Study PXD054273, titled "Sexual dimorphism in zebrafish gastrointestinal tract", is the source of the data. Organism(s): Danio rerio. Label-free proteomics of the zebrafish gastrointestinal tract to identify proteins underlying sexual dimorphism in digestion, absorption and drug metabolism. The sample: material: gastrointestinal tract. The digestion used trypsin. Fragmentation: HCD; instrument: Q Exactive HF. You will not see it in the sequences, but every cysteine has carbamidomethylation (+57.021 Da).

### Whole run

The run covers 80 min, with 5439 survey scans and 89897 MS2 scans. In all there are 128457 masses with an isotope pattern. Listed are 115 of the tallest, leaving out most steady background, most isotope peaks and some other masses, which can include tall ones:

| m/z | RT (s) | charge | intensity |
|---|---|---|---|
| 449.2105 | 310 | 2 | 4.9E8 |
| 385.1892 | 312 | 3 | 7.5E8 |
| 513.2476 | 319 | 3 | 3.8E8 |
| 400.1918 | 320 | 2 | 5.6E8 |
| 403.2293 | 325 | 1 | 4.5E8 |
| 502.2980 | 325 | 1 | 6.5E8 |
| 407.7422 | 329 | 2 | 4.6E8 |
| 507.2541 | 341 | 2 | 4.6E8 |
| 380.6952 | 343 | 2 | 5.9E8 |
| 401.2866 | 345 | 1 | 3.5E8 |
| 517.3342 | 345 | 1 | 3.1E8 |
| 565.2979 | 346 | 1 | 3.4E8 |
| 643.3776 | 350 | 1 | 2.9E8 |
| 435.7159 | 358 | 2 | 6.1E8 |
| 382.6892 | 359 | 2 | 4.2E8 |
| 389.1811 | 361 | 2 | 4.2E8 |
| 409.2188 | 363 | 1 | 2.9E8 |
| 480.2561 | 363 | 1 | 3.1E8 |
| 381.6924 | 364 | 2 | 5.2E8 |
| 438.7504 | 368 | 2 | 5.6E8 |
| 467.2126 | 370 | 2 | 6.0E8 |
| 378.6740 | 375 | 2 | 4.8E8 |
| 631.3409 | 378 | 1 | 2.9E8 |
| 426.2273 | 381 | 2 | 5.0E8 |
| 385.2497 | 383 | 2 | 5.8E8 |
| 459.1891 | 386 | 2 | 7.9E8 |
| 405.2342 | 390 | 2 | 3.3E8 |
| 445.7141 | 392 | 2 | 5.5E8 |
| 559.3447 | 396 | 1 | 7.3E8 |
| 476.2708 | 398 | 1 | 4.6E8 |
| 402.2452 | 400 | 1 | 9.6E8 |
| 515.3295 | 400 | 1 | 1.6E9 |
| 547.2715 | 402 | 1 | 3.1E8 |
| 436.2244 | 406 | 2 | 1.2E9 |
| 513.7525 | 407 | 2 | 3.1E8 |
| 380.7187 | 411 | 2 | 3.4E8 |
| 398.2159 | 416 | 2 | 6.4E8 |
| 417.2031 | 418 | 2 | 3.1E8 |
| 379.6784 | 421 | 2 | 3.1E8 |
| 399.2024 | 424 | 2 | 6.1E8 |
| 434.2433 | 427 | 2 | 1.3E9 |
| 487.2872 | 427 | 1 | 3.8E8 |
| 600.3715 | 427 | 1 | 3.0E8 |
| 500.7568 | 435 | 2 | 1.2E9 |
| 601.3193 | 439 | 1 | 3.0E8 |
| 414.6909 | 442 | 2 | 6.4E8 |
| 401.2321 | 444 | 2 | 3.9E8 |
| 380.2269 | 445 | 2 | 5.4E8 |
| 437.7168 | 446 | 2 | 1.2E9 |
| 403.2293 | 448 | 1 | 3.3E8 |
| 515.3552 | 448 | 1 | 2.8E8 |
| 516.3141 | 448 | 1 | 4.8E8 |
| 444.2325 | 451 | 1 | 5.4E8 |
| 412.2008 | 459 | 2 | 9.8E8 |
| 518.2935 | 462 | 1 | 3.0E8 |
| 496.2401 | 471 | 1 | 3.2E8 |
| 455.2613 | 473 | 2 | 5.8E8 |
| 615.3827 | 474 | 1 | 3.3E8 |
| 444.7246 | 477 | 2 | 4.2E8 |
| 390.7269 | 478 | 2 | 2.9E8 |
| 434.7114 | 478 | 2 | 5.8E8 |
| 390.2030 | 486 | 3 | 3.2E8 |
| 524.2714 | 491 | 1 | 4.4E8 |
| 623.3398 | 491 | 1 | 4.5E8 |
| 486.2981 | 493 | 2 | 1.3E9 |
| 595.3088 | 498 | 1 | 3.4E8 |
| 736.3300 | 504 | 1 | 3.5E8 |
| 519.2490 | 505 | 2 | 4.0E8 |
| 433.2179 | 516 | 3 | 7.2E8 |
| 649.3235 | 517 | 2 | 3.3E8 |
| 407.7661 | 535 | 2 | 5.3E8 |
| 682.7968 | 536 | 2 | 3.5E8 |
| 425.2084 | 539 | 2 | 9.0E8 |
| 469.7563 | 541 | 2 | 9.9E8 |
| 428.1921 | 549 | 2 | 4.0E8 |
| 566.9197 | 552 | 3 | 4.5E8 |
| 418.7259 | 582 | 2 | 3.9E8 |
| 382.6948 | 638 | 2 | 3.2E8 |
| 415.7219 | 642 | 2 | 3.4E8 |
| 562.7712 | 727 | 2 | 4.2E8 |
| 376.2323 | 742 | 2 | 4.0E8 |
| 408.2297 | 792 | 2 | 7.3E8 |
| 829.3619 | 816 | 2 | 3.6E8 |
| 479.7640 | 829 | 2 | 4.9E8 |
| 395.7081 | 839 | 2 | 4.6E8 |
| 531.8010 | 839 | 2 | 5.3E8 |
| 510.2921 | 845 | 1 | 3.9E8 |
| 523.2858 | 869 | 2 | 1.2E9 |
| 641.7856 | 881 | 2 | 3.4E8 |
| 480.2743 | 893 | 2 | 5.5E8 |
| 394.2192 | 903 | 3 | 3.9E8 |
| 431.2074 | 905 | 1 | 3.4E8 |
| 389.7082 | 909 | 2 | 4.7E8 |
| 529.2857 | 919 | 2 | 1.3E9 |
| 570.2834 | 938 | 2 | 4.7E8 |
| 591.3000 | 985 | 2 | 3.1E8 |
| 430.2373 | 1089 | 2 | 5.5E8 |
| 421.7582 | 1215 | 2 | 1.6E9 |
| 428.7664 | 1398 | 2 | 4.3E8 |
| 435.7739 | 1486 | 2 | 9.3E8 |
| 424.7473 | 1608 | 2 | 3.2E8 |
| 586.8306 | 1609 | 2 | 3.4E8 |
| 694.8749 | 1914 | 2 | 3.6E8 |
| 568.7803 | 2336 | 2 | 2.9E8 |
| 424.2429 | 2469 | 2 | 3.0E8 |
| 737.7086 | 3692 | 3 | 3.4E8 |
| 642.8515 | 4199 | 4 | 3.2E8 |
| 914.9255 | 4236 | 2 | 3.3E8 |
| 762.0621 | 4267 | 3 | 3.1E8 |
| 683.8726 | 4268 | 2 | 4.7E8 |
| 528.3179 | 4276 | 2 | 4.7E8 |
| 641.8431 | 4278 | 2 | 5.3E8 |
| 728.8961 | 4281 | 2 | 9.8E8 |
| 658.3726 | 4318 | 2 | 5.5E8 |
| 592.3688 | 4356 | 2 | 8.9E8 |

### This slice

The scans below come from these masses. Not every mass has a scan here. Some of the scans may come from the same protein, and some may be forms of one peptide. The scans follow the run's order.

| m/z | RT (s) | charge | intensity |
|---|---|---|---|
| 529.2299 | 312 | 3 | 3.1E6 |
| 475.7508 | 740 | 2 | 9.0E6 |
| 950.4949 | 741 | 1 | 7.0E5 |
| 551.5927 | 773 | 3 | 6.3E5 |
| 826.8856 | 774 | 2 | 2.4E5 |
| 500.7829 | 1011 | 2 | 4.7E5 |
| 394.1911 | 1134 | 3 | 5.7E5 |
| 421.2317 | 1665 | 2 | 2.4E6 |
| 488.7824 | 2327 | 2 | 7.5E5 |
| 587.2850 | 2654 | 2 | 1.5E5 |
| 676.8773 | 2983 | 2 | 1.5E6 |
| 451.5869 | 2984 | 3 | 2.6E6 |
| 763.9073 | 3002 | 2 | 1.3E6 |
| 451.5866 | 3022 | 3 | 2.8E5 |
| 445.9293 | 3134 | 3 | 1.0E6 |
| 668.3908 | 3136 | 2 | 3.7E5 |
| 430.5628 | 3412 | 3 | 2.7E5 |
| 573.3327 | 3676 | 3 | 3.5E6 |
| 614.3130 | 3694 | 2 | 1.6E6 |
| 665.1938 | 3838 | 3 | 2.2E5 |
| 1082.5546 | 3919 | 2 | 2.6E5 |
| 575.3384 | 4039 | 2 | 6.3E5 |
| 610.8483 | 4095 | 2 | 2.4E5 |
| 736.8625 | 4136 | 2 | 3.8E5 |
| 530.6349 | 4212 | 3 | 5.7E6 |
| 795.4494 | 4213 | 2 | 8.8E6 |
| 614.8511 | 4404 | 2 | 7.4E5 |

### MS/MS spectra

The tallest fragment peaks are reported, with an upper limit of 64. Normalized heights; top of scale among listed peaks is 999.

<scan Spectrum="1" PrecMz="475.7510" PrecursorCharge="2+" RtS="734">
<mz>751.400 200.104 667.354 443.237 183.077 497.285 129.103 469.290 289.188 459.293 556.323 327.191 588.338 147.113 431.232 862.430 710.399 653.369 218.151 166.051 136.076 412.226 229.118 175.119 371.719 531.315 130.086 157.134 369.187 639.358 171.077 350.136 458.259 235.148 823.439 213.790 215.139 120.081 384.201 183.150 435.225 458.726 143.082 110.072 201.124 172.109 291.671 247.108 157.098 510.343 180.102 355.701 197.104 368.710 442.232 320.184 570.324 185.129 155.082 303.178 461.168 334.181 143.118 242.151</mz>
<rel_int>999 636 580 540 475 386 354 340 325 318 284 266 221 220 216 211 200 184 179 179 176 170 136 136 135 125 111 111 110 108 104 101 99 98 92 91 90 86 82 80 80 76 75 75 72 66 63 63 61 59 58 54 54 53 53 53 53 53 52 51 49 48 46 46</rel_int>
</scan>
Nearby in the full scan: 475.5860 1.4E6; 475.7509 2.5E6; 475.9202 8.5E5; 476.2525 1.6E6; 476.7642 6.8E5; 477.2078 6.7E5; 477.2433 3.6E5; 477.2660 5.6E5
Best match: AQYEGIAAK [very strong]
From: Desmin b (desmb, Q05AI8)
Marked peaks:
- 129.103: y_1-H2O
- 130.086: y_1-NH3
- 136.076: immonium Y
- 147.113: y_1
- 172.109: a_2
- 183.077: b_2-NH3
- 200.104: b_2
- 201.124: y_2-NH3
- 218.151: y_2
- 242.151: internal-GIA
- 289.188: y_3
- 350.136: internal-YEG
- 431.232: y_8-H2O^2+
- 459.293: y_5
- 570.324: y_6-H2O
- 588.338: y_6
- 751.400: y_7
- 862.430: y_8-NH3

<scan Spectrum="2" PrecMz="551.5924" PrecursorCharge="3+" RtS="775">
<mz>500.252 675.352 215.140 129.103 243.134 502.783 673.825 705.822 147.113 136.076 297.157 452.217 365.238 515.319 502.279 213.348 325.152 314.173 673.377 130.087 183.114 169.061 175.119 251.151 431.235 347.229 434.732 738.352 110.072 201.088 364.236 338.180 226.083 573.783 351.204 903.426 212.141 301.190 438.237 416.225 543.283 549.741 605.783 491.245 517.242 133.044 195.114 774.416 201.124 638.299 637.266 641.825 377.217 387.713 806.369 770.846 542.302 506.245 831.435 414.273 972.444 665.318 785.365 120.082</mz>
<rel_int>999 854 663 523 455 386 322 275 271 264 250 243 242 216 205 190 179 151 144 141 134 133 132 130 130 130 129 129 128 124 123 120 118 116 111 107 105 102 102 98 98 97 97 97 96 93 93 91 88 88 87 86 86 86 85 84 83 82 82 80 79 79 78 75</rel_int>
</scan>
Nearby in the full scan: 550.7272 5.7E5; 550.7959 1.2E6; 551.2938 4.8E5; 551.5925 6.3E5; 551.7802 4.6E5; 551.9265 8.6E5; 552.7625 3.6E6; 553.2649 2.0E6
Best match: LEAEIANM(ox)KDEM(ox)AR [strong]
From: Desmin b (desmb, Q05AI8)
Marked peaks:
- 175.119: y_1
- 215.140: a_2
- 243.134: b_2
- 314.173: b_3
- 500.252: b_9-NH3^2+
- 573.783: y_10-CH4SO^2+
- 605.783: y_10^2+
- 637.266: y_5
- 673.825: y_12-CH4SO^2+
- 705.822: y_12^2+

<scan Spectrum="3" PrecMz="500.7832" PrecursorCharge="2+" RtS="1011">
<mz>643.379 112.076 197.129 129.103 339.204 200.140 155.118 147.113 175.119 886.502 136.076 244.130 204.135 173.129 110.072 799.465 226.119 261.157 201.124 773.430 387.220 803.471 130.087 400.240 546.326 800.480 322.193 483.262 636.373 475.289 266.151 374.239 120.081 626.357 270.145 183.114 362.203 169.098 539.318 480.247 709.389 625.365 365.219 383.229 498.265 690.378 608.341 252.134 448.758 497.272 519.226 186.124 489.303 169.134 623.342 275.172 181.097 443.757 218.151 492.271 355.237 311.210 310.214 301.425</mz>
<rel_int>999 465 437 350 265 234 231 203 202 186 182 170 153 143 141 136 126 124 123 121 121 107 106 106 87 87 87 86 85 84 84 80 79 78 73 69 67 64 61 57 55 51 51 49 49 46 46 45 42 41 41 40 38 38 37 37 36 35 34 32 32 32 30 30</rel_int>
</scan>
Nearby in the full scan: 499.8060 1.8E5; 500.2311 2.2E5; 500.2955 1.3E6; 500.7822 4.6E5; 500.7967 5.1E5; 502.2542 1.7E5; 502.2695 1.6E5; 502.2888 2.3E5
Best match: NIHFIATGK [very strong]
From: protein-glutamine gamma-glutamyltransferase (f13a1b, Q08CA3)
Marked peaks:
- 110.072: immonium H
- 120.081: immonium F
- 129.103: y_1-H2O
- 130.087: y_1-NH3
- 147.113: y_1
- 186.124: y_2-H2O
- 200.140: a_2
- 204.135: y_2
- 387.220: y_7^2+
- 443.757: y_8^2+
- 489.303: y_5
- 492.271: precursor-NH3^2+
- 636.373: y_6
- 773.430: y_7

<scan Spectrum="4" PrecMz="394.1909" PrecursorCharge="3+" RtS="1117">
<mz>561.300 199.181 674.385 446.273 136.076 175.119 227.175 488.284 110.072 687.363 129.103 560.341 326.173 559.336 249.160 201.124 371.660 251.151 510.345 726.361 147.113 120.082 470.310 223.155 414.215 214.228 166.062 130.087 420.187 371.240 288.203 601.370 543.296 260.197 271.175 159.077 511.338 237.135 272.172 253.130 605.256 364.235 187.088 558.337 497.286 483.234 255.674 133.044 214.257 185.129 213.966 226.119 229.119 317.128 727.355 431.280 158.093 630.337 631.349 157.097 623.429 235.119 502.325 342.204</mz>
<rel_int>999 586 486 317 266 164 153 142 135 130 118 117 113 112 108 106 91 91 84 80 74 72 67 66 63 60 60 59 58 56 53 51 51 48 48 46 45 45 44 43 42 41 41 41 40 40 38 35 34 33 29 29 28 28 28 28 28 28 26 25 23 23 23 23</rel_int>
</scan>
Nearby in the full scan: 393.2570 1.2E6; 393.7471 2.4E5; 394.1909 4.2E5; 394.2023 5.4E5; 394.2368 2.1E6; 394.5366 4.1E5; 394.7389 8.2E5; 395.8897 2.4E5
Best match: DLLPHEDGER [moderate]
From: Calcium uniporter protein, mitochondrial (mcu, Q08BI9), if the peptide is right
Marked peaks:
- 110.072: immonium H
- 158.093: y_1-NH3
- 175.119: y_1
- 201.124: a_2
- 229.119: b_2
- 342.204: b_3
- 371.660: y_6^2+
- 420.187: y_7^2+
- 605.256: y_5

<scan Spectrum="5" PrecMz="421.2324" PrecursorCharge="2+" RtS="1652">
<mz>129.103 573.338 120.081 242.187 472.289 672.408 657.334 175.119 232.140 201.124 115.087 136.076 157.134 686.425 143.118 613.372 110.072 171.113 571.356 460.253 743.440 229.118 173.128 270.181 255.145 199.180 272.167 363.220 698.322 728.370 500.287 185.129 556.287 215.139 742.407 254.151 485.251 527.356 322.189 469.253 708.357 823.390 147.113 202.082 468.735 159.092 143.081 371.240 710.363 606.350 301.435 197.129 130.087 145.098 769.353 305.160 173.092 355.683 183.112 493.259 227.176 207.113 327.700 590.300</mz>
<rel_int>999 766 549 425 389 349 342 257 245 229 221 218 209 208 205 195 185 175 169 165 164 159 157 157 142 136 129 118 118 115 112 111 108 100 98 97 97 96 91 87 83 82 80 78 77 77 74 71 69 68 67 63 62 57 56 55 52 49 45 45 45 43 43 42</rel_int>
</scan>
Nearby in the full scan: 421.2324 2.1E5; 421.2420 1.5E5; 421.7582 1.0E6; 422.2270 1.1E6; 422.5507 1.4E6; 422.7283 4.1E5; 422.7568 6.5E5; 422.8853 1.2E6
Best match: LATAYFR [very strong]
From: Zgc:63614 (bco1l, Q6PGY1)
Marked peaks:
- 120.081: immonium F
- 136.076: immonium Y
- 157.134: a_2
- 175.119: y_1
- 185.129: b_2
- 305.160: y_2-NH3
- 322.189: y_2
- 355.683: y_6-H2O^2+
- 485.251: y_3
- 556.287: y_4
- 657.334: y_5
- 710.363: y_6-H2O
- 728.370: y_6

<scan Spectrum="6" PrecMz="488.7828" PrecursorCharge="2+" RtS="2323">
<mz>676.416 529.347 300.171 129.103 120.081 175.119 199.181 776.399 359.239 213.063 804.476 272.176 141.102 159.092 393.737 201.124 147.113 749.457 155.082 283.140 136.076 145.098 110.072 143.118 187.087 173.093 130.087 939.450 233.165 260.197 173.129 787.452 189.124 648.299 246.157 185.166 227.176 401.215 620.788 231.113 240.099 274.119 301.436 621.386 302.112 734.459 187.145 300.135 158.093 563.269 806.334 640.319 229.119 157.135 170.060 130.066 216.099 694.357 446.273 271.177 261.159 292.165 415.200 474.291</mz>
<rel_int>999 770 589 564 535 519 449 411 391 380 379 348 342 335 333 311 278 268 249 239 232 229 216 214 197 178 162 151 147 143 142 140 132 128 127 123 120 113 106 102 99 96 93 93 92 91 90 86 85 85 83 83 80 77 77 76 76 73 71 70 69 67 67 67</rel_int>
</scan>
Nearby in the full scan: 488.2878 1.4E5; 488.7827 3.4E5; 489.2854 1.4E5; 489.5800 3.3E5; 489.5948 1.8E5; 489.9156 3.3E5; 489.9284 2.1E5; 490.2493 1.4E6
Best match: ATQFGILAR [very strong]
From: Calcium uniporter protein, mitochondrial (mcu, Q08BI9)
Marked peaks:
- 120.081: immonium F
- 145.098: a_2
- 155.082: b_2-H2O
- 158.093: y_1-NH3
- 173.093: b_2
- 175.119: y_1
- 246.157: y_2
- 283.140: b_3-H2O
- 359.239: y_3
- 529.347: y_5
- 676.416: y_6
- 787.452: y_7-NH3
- 804.476: y_7

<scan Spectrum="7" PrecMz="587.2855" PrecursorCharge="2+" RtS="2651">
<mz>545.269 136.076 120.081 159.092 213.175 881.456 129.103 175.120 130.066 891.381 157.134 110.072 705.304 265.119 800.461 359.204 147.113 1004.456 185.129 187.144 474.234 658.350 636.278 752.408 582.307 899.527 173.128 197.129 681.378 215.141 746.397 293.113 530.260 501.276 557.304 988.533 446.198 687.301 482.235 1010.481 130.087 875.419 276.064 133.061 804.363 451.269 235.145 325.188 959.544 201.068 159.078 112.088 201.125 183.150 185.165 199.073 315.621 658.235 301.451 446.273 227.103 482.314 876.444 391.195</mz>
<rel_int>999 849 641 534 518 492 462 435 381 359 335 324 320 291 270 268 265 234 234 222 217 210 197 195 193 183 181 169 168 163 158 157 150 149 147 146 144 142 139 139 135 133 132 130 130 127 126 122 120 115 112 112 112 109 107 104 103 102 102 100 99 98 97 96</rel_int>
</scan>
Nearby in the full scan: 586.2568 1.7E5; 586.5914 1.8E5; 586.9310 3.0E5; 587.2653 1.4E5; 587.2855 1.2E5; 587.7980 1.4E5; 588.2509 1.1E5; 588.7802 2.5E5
Best match: YEEAVMYIR [very strong]
From: Protein tyrosine phosphatase 4A2b (ptp4a2b, Q5U3R3)
Marked peaks:
- 112.088: immonium R-NH3
- 136.076: immonium Y
- 175.120: y_1
- 265.119: a_2
- 293.113: b_2
- 451.269: y_3
- 582.307: y_4
- 681.378: y_5
- 705.304: b_6-H2O
- 752.408: y_6
- 881.456: y_7
- 1010.481: y_8

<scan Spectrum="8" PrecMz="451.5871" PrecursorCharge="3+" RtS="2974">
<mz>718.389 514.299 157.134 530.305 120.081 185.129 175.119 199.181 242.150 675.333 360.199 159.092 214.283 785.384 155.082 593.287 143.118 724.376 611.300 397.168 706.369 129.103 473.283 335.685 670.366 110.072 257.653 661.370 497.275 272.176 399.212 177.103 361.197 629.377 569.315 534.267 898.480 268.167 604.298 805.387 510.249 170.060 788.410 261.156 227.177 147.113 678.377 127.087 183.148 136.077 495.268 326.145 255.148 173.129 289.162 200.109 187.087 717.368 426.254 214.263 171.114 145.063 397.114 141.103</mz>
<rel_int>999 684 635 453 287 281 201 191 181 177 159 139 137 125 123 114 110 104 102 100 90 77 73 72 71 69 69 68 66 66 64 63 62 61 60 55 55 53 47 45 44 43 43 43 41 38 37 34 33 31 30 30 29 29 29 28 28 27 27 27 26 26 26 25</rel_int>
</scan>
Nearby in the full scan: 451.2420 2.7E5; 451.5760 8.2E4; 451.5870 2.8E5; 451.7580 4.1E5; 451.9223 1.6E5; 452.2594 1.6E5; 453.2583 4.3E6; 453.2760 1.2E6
Best match: CVHLTLVGLANR [very strong]
From: Dehydrogenase/reductase (SDR family) member 7 (dhrs7, Q0P3U1)
Marked peaks:
- 110.072: immonium H
- 175.119: y_1
- 242.150: internal-GLA
- 289.162: y_2
- 360.199: y_3
- 397.168: b_3
- 473.283: y_4
- 510.249: b_4
- 530.305: y_5
- 593.287: b_5-H2O
- 611.300: b_5
- 629.377: y_6
- 706.369: b_6-H2O
- 724.376: b_6

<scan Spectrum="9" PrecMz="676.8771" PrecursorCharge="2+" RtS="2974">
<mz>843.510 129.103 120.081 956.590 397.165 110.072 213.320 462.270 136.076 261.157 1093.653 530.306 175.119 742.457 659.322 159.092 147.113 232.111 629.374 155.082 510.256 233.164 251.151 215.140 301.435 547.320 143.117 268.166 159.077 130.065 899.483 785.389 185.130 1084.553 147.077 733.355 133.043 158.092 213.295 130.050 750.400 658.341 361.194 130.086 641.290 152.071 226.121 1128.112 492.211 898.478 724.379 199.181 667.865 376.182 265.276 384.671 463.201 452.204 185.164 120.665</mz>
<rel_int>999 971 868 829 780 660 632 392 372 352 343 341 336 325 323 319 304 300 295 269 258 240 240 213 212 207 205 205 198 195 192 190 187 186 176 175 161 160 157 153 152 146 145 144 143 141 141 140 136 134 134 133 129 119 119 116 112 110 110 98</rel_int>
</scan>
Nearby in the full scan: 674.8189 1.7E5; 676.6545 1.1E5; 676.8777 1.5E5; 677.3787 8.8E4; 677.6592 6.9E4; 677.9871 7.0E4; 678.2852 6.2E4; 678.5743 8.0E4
Same neutral mass as scan 8, in a different charge state and at about the same time. The peaks in common include scan 8's b_3, b_4, b_6, y_1, y_5 and y_6.
Best match: CVHLTLVGLANR [very strong]
From: Dehydrogenase/reductase (SDR family) member 7 (dhrs7, Q0P3U1)
Marked peaks:
- 110.072: immonium H
- 133.043: a_1
- 158.092: y_1-NH3
- 175.119: y_1
- 232.111: a_2
- 397.165: b_3
- 510.256: b_4
- 530.306: y_5
- 629.374: y_6
- 667.865: precursor-H2O^2+
- 724.379: b_6
- 742.457: y_7
- 843.510: y_8
- 956.590: y_9
- 1093.653: y_10

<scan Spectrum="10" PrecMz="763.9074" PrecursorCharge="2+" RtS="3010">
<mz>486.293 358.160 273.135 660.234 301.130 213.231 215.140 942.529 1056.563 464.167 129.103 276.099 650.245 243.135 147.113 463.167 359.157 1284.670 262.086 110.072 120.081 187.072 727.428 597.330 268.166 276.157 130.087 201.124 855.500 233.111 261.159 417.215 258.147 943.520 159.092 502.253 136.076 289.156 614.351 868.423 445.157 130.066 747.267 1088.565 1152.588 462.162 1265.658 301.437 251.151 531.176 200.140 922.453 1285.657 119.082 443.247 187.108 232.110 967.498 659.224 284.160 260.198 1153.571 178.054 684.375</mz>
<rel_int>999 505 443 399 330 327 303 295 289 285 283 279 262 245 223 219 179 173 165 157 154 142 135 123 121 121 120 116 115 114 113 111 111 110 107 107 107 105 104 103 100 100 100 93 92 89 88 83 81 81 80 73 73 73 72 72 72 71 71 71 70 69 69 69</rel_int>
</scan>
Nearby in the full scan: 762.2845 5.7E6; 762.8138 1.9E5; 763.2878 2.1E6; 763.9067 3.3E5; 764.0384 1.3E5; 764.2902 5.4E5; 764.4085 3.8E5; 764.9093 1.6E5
Best match: LEDLNSQLQPLEK [very strong]
From: Calcium uniporter protein, mitochondrial (mcu, Q08BI9)
Marked peaks:
- 129.103: y_1-H2O
- 130.087: y_1-NH3
- 147.113: y_1
- 215.140: a_2
- 243.135: b_2
- 258.147: y_2-H2O
- 276.157: y_2
- 358.160: b_3
- 486.293: y_4
- 597.330: y_5-NH3
- 614.351: y_5
- 727.428: y_6
- 855.500: y_7
- 942.529: y_8
- 1056.563: y_9
- 1284.670: y_11

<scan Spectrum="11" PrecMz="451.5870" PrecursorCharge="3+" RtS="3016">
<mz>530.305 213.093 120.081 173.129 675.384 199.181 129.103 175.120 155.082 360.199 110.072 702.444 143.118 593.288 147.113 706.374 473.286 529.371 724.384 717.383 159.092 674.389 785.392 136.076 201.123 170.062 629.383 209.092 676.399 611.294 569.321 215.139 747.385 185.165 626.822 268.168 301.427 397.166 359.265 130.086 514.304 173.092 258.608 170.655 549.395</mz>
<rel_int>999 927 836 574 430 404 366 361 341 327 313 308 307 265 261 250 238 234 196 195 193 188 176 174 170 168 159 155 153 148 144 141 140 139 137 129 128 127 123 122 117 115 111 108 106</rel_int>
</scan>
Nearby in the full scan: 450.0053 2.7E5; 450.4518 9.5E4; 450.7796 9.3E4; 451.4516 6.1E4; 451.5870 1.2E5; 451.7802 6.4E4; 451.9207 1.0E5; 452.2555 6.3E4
The same precursor as scan 8. Recurring here: that scan's b_3, b_5, b_6, y_1, y_3, y_4, y_5 and y_6.
Best match: CVHLTLVGLANR [very strong]
From: Dehydrogenase/reductase (SDR family) member 7 (dhrs7, Q0P3U1)
Marked peaks:
- 110.072: immonium H
- 175.120: y_1
- 360.199: y_3
- 397.166: b_3
- 473.286: y_4
- 530.305: y_5
- 593.288: b_5-H2O
- 611.294: b_5
- 629.383: y_6
- 706.374: b_6-H2O
- 724.384: b_6

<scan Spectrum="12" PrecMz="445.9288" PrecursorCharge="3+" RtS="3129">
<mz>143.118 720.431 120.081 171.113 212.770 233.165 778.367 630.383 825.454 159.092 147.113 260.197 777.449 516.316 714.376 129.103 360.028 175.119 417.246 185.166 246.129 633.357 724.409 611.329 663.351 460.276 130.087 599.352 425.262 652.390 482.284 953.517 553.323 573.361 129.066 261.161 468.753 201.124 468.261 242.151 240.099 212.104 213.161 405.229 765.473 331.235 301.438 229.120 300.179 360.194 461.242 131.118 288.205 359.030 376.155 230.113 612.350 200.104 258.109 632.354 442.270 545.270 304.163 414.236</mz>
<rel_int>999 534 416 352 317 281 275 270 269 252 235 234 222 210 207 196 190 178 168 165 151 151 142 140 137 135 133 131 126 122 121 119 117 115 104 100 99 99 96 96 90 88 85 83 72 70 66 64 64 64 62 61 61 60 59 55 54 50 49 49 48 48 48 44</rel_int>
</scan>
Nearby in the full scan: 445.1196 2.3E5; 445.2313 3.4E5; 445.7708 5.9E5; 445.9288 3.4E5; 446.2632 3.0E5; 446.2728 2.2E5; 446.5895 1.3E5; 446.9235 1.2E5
Best match: AVVLQTLEGHLR [very strong]
From: a variant or close relative of Flotillin-2a (flot2a, Q98TZ8)
Marked peaks:
- 143.118: a_2
- 171.113: b_2
- 175.119: y_1
- 288.205: y_2
- 425.262: y_3
- 468.261: y_8-H2O^2+
- 468.753: y_8-NH3^2+
- 482.284: y_4
- 611.329: y_5
- 724.409: y_6
- 825.454: y_7
- 953.517: y_8

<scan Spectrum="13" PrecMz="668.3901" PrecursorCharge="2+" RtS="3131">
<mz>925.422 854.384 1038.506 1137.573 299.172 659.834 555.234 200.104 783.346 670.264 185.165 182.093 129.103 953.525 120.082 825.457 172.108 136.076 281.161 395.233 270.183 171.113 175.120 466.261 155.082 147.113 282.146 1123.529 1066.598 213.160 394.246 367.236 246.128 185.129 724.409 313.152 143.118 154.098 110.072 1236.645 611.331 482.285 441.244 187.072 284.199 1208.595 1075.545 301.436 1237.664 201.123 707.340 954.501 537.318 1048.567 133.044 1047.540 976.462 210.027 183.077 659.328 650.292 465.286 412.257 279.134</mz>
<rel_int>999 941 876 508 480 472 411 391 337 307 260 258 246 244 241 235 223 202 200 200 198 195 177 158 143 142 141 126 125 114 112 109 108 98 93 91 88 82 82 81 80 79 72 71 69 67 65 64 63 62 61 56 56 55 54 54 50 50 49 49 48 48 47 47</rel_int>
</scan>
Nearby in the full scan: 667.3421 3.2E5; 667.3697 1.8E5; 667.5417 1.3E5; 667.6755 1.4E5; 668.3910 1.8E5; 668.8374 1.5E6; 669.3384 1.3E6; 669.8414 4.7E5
The same neutral mass as scan 12, at another charge and at about the same time. Recurring here: that scan's b_2, y_1, y_4, y_5, y_6, y_7 and y_8.
Best match: AVVLQTLEGHLR [strong]
From: a variant or close relative of Flotillin-2a (flot2a, Q98TZ8)
Marked peaks:
- 110.072: immonium H
- 143.118: a_2
- 171.113: b_2
- 175.120: y_1
- 270.183: b_3
- 482.285: y_4
- 611.331: y_5
- 724.409: y_6
- 825.457: y_7
- 953.525: y_8
- 1048.567: b_10
- 1066.598: y_9
Another precursor seems to contribute: QAVLAALDCGYR [z=2] - b_2 200.104, b_3 299.172, b_4 412.257, y_4 555.234, y_5 670.264, y_6 783.346, y_7 854.384, y_8 925.422, y_9 1038.506, y_10 1137.573

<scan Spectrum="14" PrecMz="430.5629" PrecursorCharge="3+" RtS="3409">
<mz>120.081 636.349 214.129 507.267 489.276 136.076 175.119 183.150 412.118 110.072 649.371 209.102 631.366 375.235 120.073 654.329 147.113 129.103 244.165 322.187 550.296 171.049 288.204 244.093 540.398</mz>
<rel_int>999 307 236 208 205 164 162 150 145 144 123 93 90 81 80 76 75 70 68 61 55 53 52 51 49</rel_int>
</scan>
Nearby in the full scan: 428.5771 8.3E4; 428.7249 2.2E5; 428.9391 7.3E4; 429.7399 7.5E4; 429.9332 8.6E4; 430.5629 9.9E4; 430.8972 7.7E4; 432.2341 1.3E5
Best match: HALQGFFNSLR [very strong]
From: Dehydrogenase/reductase (SDR family) member 7 (dhrs7, Q0P3U1)
Marked peaks:
- 110.072: immonium H
- 120.081: immonium F
- 175.119: y_1
- 209.102: b_2
- 288.204: y_2
- 322.187: b_3
- 375.235: y_3
- 489.276: y_4
- 507.267: b_5
- 636.349: y_5
- 654.329: b_6

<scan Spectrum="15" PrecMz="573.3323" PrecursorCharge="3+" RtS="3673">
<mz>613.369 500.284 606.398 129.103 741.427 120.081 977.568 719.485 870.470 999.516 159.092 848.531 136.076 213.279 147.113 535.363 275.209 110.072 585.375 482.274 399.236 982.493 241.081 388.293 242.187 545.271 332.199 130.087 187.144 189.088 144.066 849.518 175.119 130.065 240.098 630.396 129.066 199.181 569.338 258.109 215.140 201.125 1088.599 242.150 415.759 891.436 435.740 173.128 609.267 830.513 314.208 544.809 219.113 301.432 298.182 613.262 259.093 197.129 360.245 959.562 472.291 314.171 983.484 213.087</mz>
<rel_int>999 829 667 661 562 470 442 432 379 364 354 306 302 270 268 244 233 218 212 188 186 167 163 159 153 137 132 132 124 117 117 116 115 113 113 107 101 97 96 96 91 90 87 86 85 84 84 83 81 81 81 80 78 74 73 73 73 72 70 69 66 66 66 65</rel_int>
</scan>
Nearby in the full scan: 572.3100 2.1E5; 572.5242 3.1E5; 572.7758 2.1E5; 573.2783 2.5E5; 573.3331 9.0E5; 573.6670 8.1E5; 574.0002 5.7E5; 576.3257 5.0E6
Best match: RIETLQEEIAFLKK [very strong]
From: Desmin b (desmb, Q05AI8)
Marked peaks:
- 120.081: immonium F
- 129.103: y_1-H2O
- 130.087: y_1-NH3
- 147.113: y_1
- 187.144: internal-TL-CO
- 197.129: internal-TL-H2O
- 215.140: internal-TL
- 219.113: internal-AF
- 240.098: internal-QE-H2O
- 241.081: internal-EE-H2O
- 242.150: internal-LQ
- 242.187: internal-LK
- 258.109: internal-QE
- 259.093: internal-EE
- 275.209: y_2
- 298.182: b_5-H2O^2+
- 314.171: internal-EIA
- 332.199: internal-IAF
- 360.245: y_6^2+
- 388.293: y_3
- 399.236: b_3
- 415.759: y_7-H2O^2+
- 435.740: b_7^2+
- 472.291: a_4
- 482.274: b_4-H2O
- 500.284: b_4
- 535.363: y_4
- 544.809: y_9-NH3^2+
- 585.375: a_5
- 606.398: y_5
- 613.369: b_5
- 719.485: y_6
- 741.427: b_6
- 830.513: y_7-H2O
- 848.531: y_7
- 870.470: b_7
- 959.562: y_8-H2O
- 977.568: y_8
- 982.493: b_8-NH3
- 999.516: b_8
- 1088.599: y_9-NH3

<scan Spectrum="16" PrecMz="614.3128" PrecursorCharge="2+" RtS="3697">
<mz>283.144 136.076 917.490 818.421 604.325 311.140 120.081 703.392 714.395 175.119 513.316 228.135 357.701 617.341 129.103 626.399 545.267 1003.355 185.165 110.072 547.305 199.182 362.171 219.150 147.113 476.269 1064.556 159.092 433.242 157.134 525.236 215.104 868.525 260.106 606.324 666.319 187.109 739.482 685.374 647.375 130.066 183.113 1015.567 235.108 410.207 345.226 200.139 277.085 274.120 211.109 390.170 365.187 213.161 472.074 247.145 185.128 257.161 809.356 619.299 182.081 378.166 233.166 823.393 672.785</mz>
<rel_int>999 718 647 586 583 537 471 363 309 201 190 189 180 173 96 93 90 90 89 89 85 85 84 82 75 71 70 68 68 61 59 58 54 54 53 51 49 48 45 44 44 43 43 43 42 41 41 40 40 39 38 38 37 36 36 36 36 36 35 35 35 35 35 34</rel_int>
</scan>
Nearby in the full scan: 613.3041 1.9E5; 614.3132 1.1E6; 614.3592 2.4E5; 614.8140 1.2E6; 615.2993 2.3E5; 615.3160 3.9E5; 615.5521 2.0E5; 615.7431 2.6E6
Best match: YFVDVGAMAVR [very strong]
From: T-complex protein 1 subunit alpha (tcp1, Q9W792)
Marked peaks:
- 120.081: immonium F
- 136.076: immonium Y
- 175.119: y_1
- 187.109: internal-VD-CO
- 215.104: internal-VD
- 219.150: internal-FV-CO
- 228.135: internal-VGA
- 247.145: internal-FV
- 257.161: y_2-NH3
- 260.106: internal-GAM
- 283.144: a_2
- 311.140: b_2
- 345.226: y_3
- 362.171: internal-FVD
- 410.207: b_3
- 476.269: y_4
- 525.236: b_4
- 547.305: y_5
- 604.325: y_6
- 703.392: y_7
- 818.421: y_8
- 917.490: y_9
- 1064.556: y_10
Another precursor seems to contribute: LVM(ox)ELLPAGLR [z=2] - b_2 213.161, y_5 513.316, y_6 626.399, y_7 739.482, y_8 868.525, y_9 1015.567

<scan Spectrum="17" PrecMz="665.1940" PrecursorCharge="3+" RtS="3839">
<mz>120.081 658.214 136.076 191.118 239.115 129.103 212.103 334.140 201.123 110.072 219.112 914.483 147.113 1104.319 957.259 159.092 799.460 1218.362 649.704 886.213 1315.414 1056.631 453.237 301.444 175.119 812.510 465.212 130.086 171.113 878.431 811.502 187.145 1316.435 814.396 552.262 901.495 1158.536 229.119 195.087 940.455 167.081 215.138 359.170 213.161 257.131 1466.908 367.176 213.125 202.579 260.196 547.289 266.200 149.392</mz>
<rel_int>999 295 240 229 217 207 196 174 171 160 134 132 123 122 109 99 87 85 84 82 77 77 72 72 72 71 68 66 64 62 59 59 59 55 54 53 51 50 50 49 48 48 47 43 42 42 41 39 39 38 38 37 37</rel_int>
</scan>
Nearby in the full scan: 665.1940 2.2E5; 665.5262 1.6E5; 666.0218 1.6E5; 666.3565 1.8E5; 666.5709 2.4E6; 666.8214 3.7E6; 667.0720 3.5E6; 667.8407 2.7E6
Best match: none found

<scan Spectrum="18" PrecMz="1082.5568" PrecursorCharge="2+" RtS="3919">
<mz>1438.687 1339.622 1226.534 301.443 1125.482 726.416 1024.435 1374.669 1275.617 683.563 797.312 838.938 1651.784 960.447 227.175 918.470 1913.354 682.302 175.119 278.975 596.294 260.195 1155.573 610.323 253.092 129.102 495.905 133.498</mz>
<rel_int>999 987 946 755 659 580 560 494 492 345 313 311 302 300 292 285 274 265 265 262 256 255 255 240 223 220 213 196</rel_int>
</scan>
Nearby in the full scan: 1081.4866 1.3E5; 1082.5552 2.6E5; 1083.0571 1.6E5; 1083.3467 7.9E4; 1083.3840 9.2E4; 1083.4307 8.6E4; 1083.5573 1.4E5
Best match: ILASGANVVLTTGGIDDM(ox)CLK [very strong]
From: T-complex protein 1 subunit alpha (tcp1, Q9W792)
Marked peaks:
- 129.102: y_1-H2O
- 227.175: b_2
- 260.195: y_2
- 610.323: b_7-NH3
- 726.416: b_8
- 797.312: y_6
- 960.447: y_19-H2O^2+
- 1024.435: y_9
- 1125.482: y_10
- 1226.534: y_11
- 1275.617: y_12-CH4SO
- 1339.622: y_12
- 1438.687: y_13
- 1651.784: y_15

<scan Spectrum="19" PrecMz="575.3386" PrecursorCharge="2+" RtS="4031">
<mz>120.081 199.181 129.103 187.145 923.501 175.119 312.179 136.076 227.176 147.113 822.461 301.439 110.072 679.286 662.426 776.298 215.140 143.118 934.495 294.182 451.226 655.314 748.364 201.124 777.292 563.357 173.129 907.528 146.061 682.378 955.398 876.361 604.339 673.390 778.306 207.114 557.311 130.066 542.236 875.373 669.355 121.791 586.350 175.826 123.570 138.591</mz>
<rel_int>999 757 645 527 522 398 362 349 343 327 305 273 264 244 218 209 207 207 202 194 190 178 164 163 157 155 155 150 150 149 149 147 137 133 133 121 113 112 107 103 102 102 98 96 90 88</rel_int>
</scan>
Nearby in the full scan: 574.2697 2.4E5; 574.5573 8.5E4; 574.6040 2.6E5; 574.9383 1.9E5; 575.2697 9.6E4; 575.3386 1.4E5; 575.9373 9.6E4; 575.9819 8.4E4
Best match: ILTCVGLVFK [strong]
From: Novel protein similar to human and mouse solute carrier family 35 (UDP-N-acetylglucosamine (UDP-GlcNAc) transporter), member A3 (SLC35A3) (slc35a3a, B0V2R5)
Marked peaks:
- 120.081: immonium F
- 129.103: y_1-H2O
- 147.113: y_1
- 199.181: a_2
- 227.176: b_2
- 294.182: y_2
- 563.357: y_5
- 662.426: y_6
- 822.461: y_7
- 923.501: y_8

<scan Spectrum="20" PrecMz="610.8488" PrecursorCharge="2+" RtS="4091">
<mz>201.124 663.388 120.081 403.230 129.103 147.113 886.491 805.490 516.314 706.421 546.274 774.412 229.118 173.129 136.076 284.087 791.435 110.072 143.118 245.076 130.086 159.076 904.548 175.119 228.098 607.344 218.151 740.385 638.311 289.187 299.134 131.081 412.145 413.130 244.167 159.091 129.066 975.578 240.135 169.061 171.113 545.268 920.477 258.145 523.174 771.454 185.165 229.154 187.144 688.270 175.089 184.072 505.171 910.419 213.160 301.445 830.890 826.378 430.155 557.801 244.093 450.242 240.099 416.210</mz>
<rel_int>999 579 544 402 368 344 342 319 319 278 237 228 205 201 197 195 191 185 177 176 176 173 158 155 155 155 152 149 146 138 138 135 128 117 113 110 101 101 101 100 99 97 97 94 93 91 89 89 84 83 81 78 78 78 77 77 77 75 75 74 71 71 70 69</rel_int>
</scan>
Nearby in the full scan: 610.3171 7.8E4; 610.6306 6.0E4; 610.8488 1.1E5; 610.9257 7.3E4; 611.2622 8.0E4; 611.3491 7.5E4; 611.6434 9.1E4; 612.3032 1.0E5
Best match: ASSAVVVAEFLK [very strong]
From: Novel protein similar to human and mouse solute carrier family 35 (UDP-N-acetylglucosamine (UDP-GlcNAc) transporter), member A3 (SLC35A3) (slc35a3a, B0V2R5)
Marked peaks:
- 120.081: immonium F
- 129.103: y_1-H2O
- 130.086: y_1-NH3
- 131.081: a_2
- 147.113: y_1
- 159.076: b_2
- 228.098: b_3-H2O
- 240.135: internal-SAV-H2O
- 258.145: internal-SAV
- 299.134: b_4-H2O
- 416.210: b_5
- 607.344: y_5
- 706.421: y_6
- 805.490: y_7
- 904.548: y_8
- 975.578: y_9

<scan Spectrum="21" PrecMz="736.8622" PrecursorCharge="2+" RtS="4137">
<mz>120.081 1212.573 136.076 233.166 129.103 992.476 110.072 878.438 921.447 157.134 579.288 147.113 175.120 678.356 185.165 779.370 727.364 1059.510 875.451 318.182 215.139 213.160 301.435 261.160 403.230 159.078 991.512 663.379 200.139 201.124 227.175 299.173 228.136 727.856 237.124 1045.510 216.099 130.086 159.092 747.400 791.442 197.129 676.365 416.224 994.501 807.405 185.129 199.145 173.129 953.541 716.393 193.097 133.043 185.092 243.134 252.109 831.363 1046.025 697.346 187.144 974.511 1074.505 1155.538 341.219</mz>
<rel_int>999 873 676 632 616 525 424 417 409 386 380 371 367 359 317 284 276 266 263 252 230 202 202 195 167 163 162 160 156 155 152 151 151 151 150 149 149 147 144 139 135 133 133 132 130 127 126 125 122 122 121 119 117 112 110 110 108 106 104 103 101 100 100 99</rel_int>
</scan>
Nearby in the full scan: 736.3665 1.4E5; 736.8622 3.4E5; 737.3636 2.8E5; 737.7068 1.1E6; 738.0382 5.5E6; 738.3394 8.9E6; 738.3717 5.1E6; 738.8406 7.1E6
Best match: FLGYANEVGEAFR [very strong]
From: Mitochondrial fission process protein 1 (mtfp1, Q6PCS6)
Marked peaks:
- 120.081: immonium F
- 136.076: immonium Y
- 175.120: y_1
- 233.166: a_2
- 261.160: b_2
- 318.182: b_3
- 579.288: y_5
- 678.356: y_6
- 727.856: precursor-H2O^2+
- 807.405: y_7
- 921.447: y_8
- 992.476: y_9
- 1155.538: y_10
- 1212.573: y_11
Another precursor seems to contribute: LGEHNIDVLEGNEQFINAAK [z=3] - y_1 147.113, y_4 403.230, y_6 663.379, b_7 779.370, y_7 791.442, b_8 878.438

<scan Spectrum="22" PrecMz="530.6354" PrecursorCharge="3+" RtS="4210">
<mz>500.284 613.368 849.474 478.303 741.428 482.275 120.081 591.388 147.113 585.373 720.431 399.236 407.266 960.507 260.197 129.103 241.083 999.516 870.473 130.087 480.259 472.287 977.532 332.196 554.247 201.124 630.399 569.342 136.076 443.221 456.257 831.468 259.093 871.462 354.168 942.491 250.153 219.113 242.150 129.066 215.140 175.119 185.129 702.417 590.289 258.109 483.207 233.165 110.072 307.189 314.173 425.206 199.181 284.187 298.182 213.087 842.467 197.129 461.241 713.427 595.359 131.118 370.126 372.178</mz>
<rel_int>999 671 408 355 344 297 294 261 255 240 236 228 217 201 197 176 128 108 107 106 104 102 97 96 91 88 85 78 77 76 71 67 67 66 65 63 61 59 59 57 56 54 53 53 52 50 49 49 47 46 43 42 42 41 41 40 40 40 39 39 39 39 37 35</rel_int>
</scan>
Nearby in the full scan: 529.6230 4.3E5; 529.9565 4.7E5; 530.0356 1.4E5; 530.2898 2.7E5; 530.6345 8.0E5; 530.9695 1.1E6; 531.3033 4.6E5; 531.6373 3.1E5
Against scan 15, the neutral mass is about 128.09 Da lighter. The peaks in common include that scan's b_3, b_4, b_5, b_6, b_7, b_8 and y_1. Shifted by that mass: that scan's y_3 to 260.197 (y_2 here), y_4 to 407.266 (y_3 here), y_5 to 478.303 (y_4 here), y_6 to 591.388 (y_5 here), y_7 to 720.431 (y_6 here).
Best match: RIETLQEEIAFLK [very strong]
From: Desmin b (desmb, Q05AI8)
Marked peaks:
- 120.081: immonium F
- 129.103: y_1-H2O
- 130.087: y_1-NH3
- 147.113: y_1
- 185.129: internal-IA
- 197.129: internal-TL-H2O
- 215.140: internal-TL
- 219.113: internal-AF
- 241.083: internal-EE-H2O
- 242.150: internal-LQ
- 258.109: internal-QE
- 259.093: internal-EE
- 260.197: y_2
- 298.182: b_5-H2O^2+
- 307.189: b_5^2+
- 314.173: internal-EIA
- 332.196: internal-IAF
- 354.168: internal-EEI-H2O
- 372.178: internal-EEI
- 399.236: b_3
- 407.266: y_3
- 461.241: internal-EIAF
- 472.287: a_4
- 478.303: y_4
- 482.275: b_4-H2O
- 500.284: b_4
- 585.373: a_5
- 591.388: y_5
- 595.359: b_5-H2O
- 613.368: b_5
- 702.417: y_6-H2O
- 713.427: a_6
- 720.431: y_6
- 741.428: b_6
- 831.468: y_7-H2O
- 849.474: y_7
- 870.473: b_7
- 960.507: y_8-NH3
- 977.532: y_8
- 999.516: b_8

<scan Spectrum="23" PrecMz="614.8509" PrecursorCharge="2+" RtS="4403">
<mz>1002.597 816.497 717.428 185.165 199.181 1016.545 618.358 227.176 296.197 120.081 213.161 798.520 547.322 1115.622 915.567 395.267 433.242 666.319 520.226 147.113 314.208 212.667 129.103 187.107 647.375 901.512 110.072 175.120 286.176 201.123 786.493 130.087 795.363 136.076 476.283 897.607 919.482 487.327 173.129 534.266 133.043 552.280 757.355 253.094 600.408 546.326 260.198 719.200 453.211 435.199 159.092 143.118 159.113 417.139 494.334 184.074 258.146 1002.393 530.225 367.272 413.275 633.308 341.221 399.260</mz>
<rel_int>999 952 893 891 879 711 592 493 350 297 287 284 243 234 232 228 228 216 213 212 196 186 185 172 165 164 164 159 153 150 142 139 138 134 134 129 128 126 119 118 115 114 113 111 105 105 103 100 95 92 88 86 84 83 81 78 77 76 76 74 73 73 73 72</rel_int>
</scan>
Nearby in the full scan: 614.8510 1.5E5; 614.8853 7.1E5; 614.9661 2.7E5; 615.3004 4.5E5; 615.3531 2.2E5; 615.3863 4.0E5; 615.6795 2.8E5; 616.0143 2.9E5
Best match: IVDDWLNLLK [very strong]
From: Protein tyrosine phosphatase 4A2b (ptp4a2b, Q5U3R3)
Marked peaks:
- 129.103: y_1-H2O
- 130.087: y_1-NH3
- 147.113: y_1
- 159.092: immonium W
- 185.165: a_2
- 213.161: b_2
- 260.198: y_2
- 341.221: internal-LNL
- 417.139: internal-DDW
- 487.327: y_4
- 530.225: internal-DDWL
- 600.408: y_5
- 786.493: y_6
- 901.512: y_7
- 1016.545: y_8
- 1115.622: y_9
Another precursor seems to contribute: LLSVVVAALTSR [z=2] - y_1 175.120, b_2 227.176, b_3 314.208, b_4 413.275, y_4 476.283, y_5 547.322, y_6 618.358, y_7 717.428, y_8 816.497, y_9 915.567, y_10 1002.597

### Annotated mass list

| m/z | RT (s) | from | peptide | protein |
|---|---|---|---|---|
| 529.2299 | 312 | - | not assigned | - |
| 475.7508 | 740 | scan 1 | AQYEGIAAK | desmb |
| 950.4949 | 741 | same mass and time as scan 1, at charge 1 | AQYEGIAAK | desmb |
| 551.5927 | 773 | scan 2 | LEAEIANM(ox)KDEM(ox)AR | desmb |
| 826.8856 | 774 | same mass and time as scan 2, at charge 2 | LEAEIANM(ox)KDEM(ox)AR | desmb |
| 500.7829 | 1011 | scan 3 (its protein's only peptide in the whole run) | NIHFIATGK | f13a1b (rests on one peptide) |
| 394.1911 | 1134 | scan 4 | DLLPHEDGER (uncertain) | mcu, if the peptide is right |
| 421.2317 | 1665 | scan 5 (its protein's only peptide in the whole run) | LATAYFR | bco1l (rests on one peptide) |
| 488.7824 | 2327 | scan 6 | ATQFGILAR | mcu |
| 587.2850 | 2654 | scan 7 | YEEAVMYIR | ptp4a2b |
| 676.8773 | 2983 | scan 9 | CVHLTLVGLANR | dhrs7 |
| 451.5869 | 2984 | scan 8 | CVHLTLVGLANR | dhrs7 |
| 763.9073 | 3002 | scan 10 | LEDLNSQLQPLEK | mcu |
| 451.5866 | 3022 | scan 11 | CVHLTLVGLANR | dhrs7 |
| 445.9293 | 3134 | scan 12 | AVVLQTLEGHLR | a variant or close relative of flot2a |
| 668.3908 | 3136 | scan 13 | AVVLQTLEGHLR | a variant or close relative of flot2a |
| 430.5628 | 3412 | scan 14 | HALQGFFNSLR | dhrs7 |
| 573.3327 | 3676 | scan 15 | RIETLQEEIAFLKK | desmb |
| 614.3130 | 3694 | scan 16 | YFVDVGAMAVR | tcp1 |
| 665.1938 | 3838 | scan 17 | not assigned | - |
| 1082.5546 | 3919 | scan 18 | ILASGANVVLTTGGIDDM(ox)CLK | tcp1 |
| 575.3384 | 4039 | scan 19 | ILTCVGLVFK | slc35a3a |
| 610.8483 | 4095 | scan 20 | ASSAVVVAEFLK | slc35a3a |
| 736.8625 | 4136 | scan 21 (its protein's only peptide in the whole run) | FLGYANEVGEAFR | mtfp1 (rests on one peptide) |
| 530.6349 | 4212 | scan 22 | RIETLQEEIAFLK | desmb |
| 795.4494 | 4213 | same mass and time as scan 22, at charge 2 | RIETLQEEIAFLK | desmb |
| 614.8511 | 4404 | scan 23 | IVDDWLNLLK | ptp4a2b |

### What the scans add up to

- Scans 1, 2, 15 and 22: 4 peptides of Desmin b (desmb, Q05AI8). These scans cover residues 230-243, 281-289 and 372-385 of its 474 residues.
- Scans 6 and 10: 2 peptides of Calcium uniporter protein, mitochondrial (mcu, Q08BI9). These scans cover residues 231-243 and 268-276 of its 376 residues. Scan 4 may belong here too.
- Scans 7 and 23: 2 peptides of Protein tyrosine phosphatase 4A2b (ptp4a2b, Q5U3R3). These scans cover residues 83-92 and 129-137 of its 174 residues.
- Scans 8, 9, 11 and 14: 2 peptides of Dehydrogenase/reductase (SDR family) member 7 (dhrs7, Q0P3U1). These scans cover residues 207-217 and 268-279 of its 338 residues.
- Scans 16 and 18: 2 peptides of T-complex protein 1 subunit alpha (tcp1, Q9W792). These scans cover residues 279-310 of its 556 residues.
- Scans 19 and 20: 2 peptides of Novel protein similar to human and mouse solute carrier family 35 (UDP-N-acetylglucosamine (UDP-GlcNAc) transporter), member A3 (SLC35A3) (slc35a3a, B0V2R5). These scans cover residues 40-61 of its 328 residues.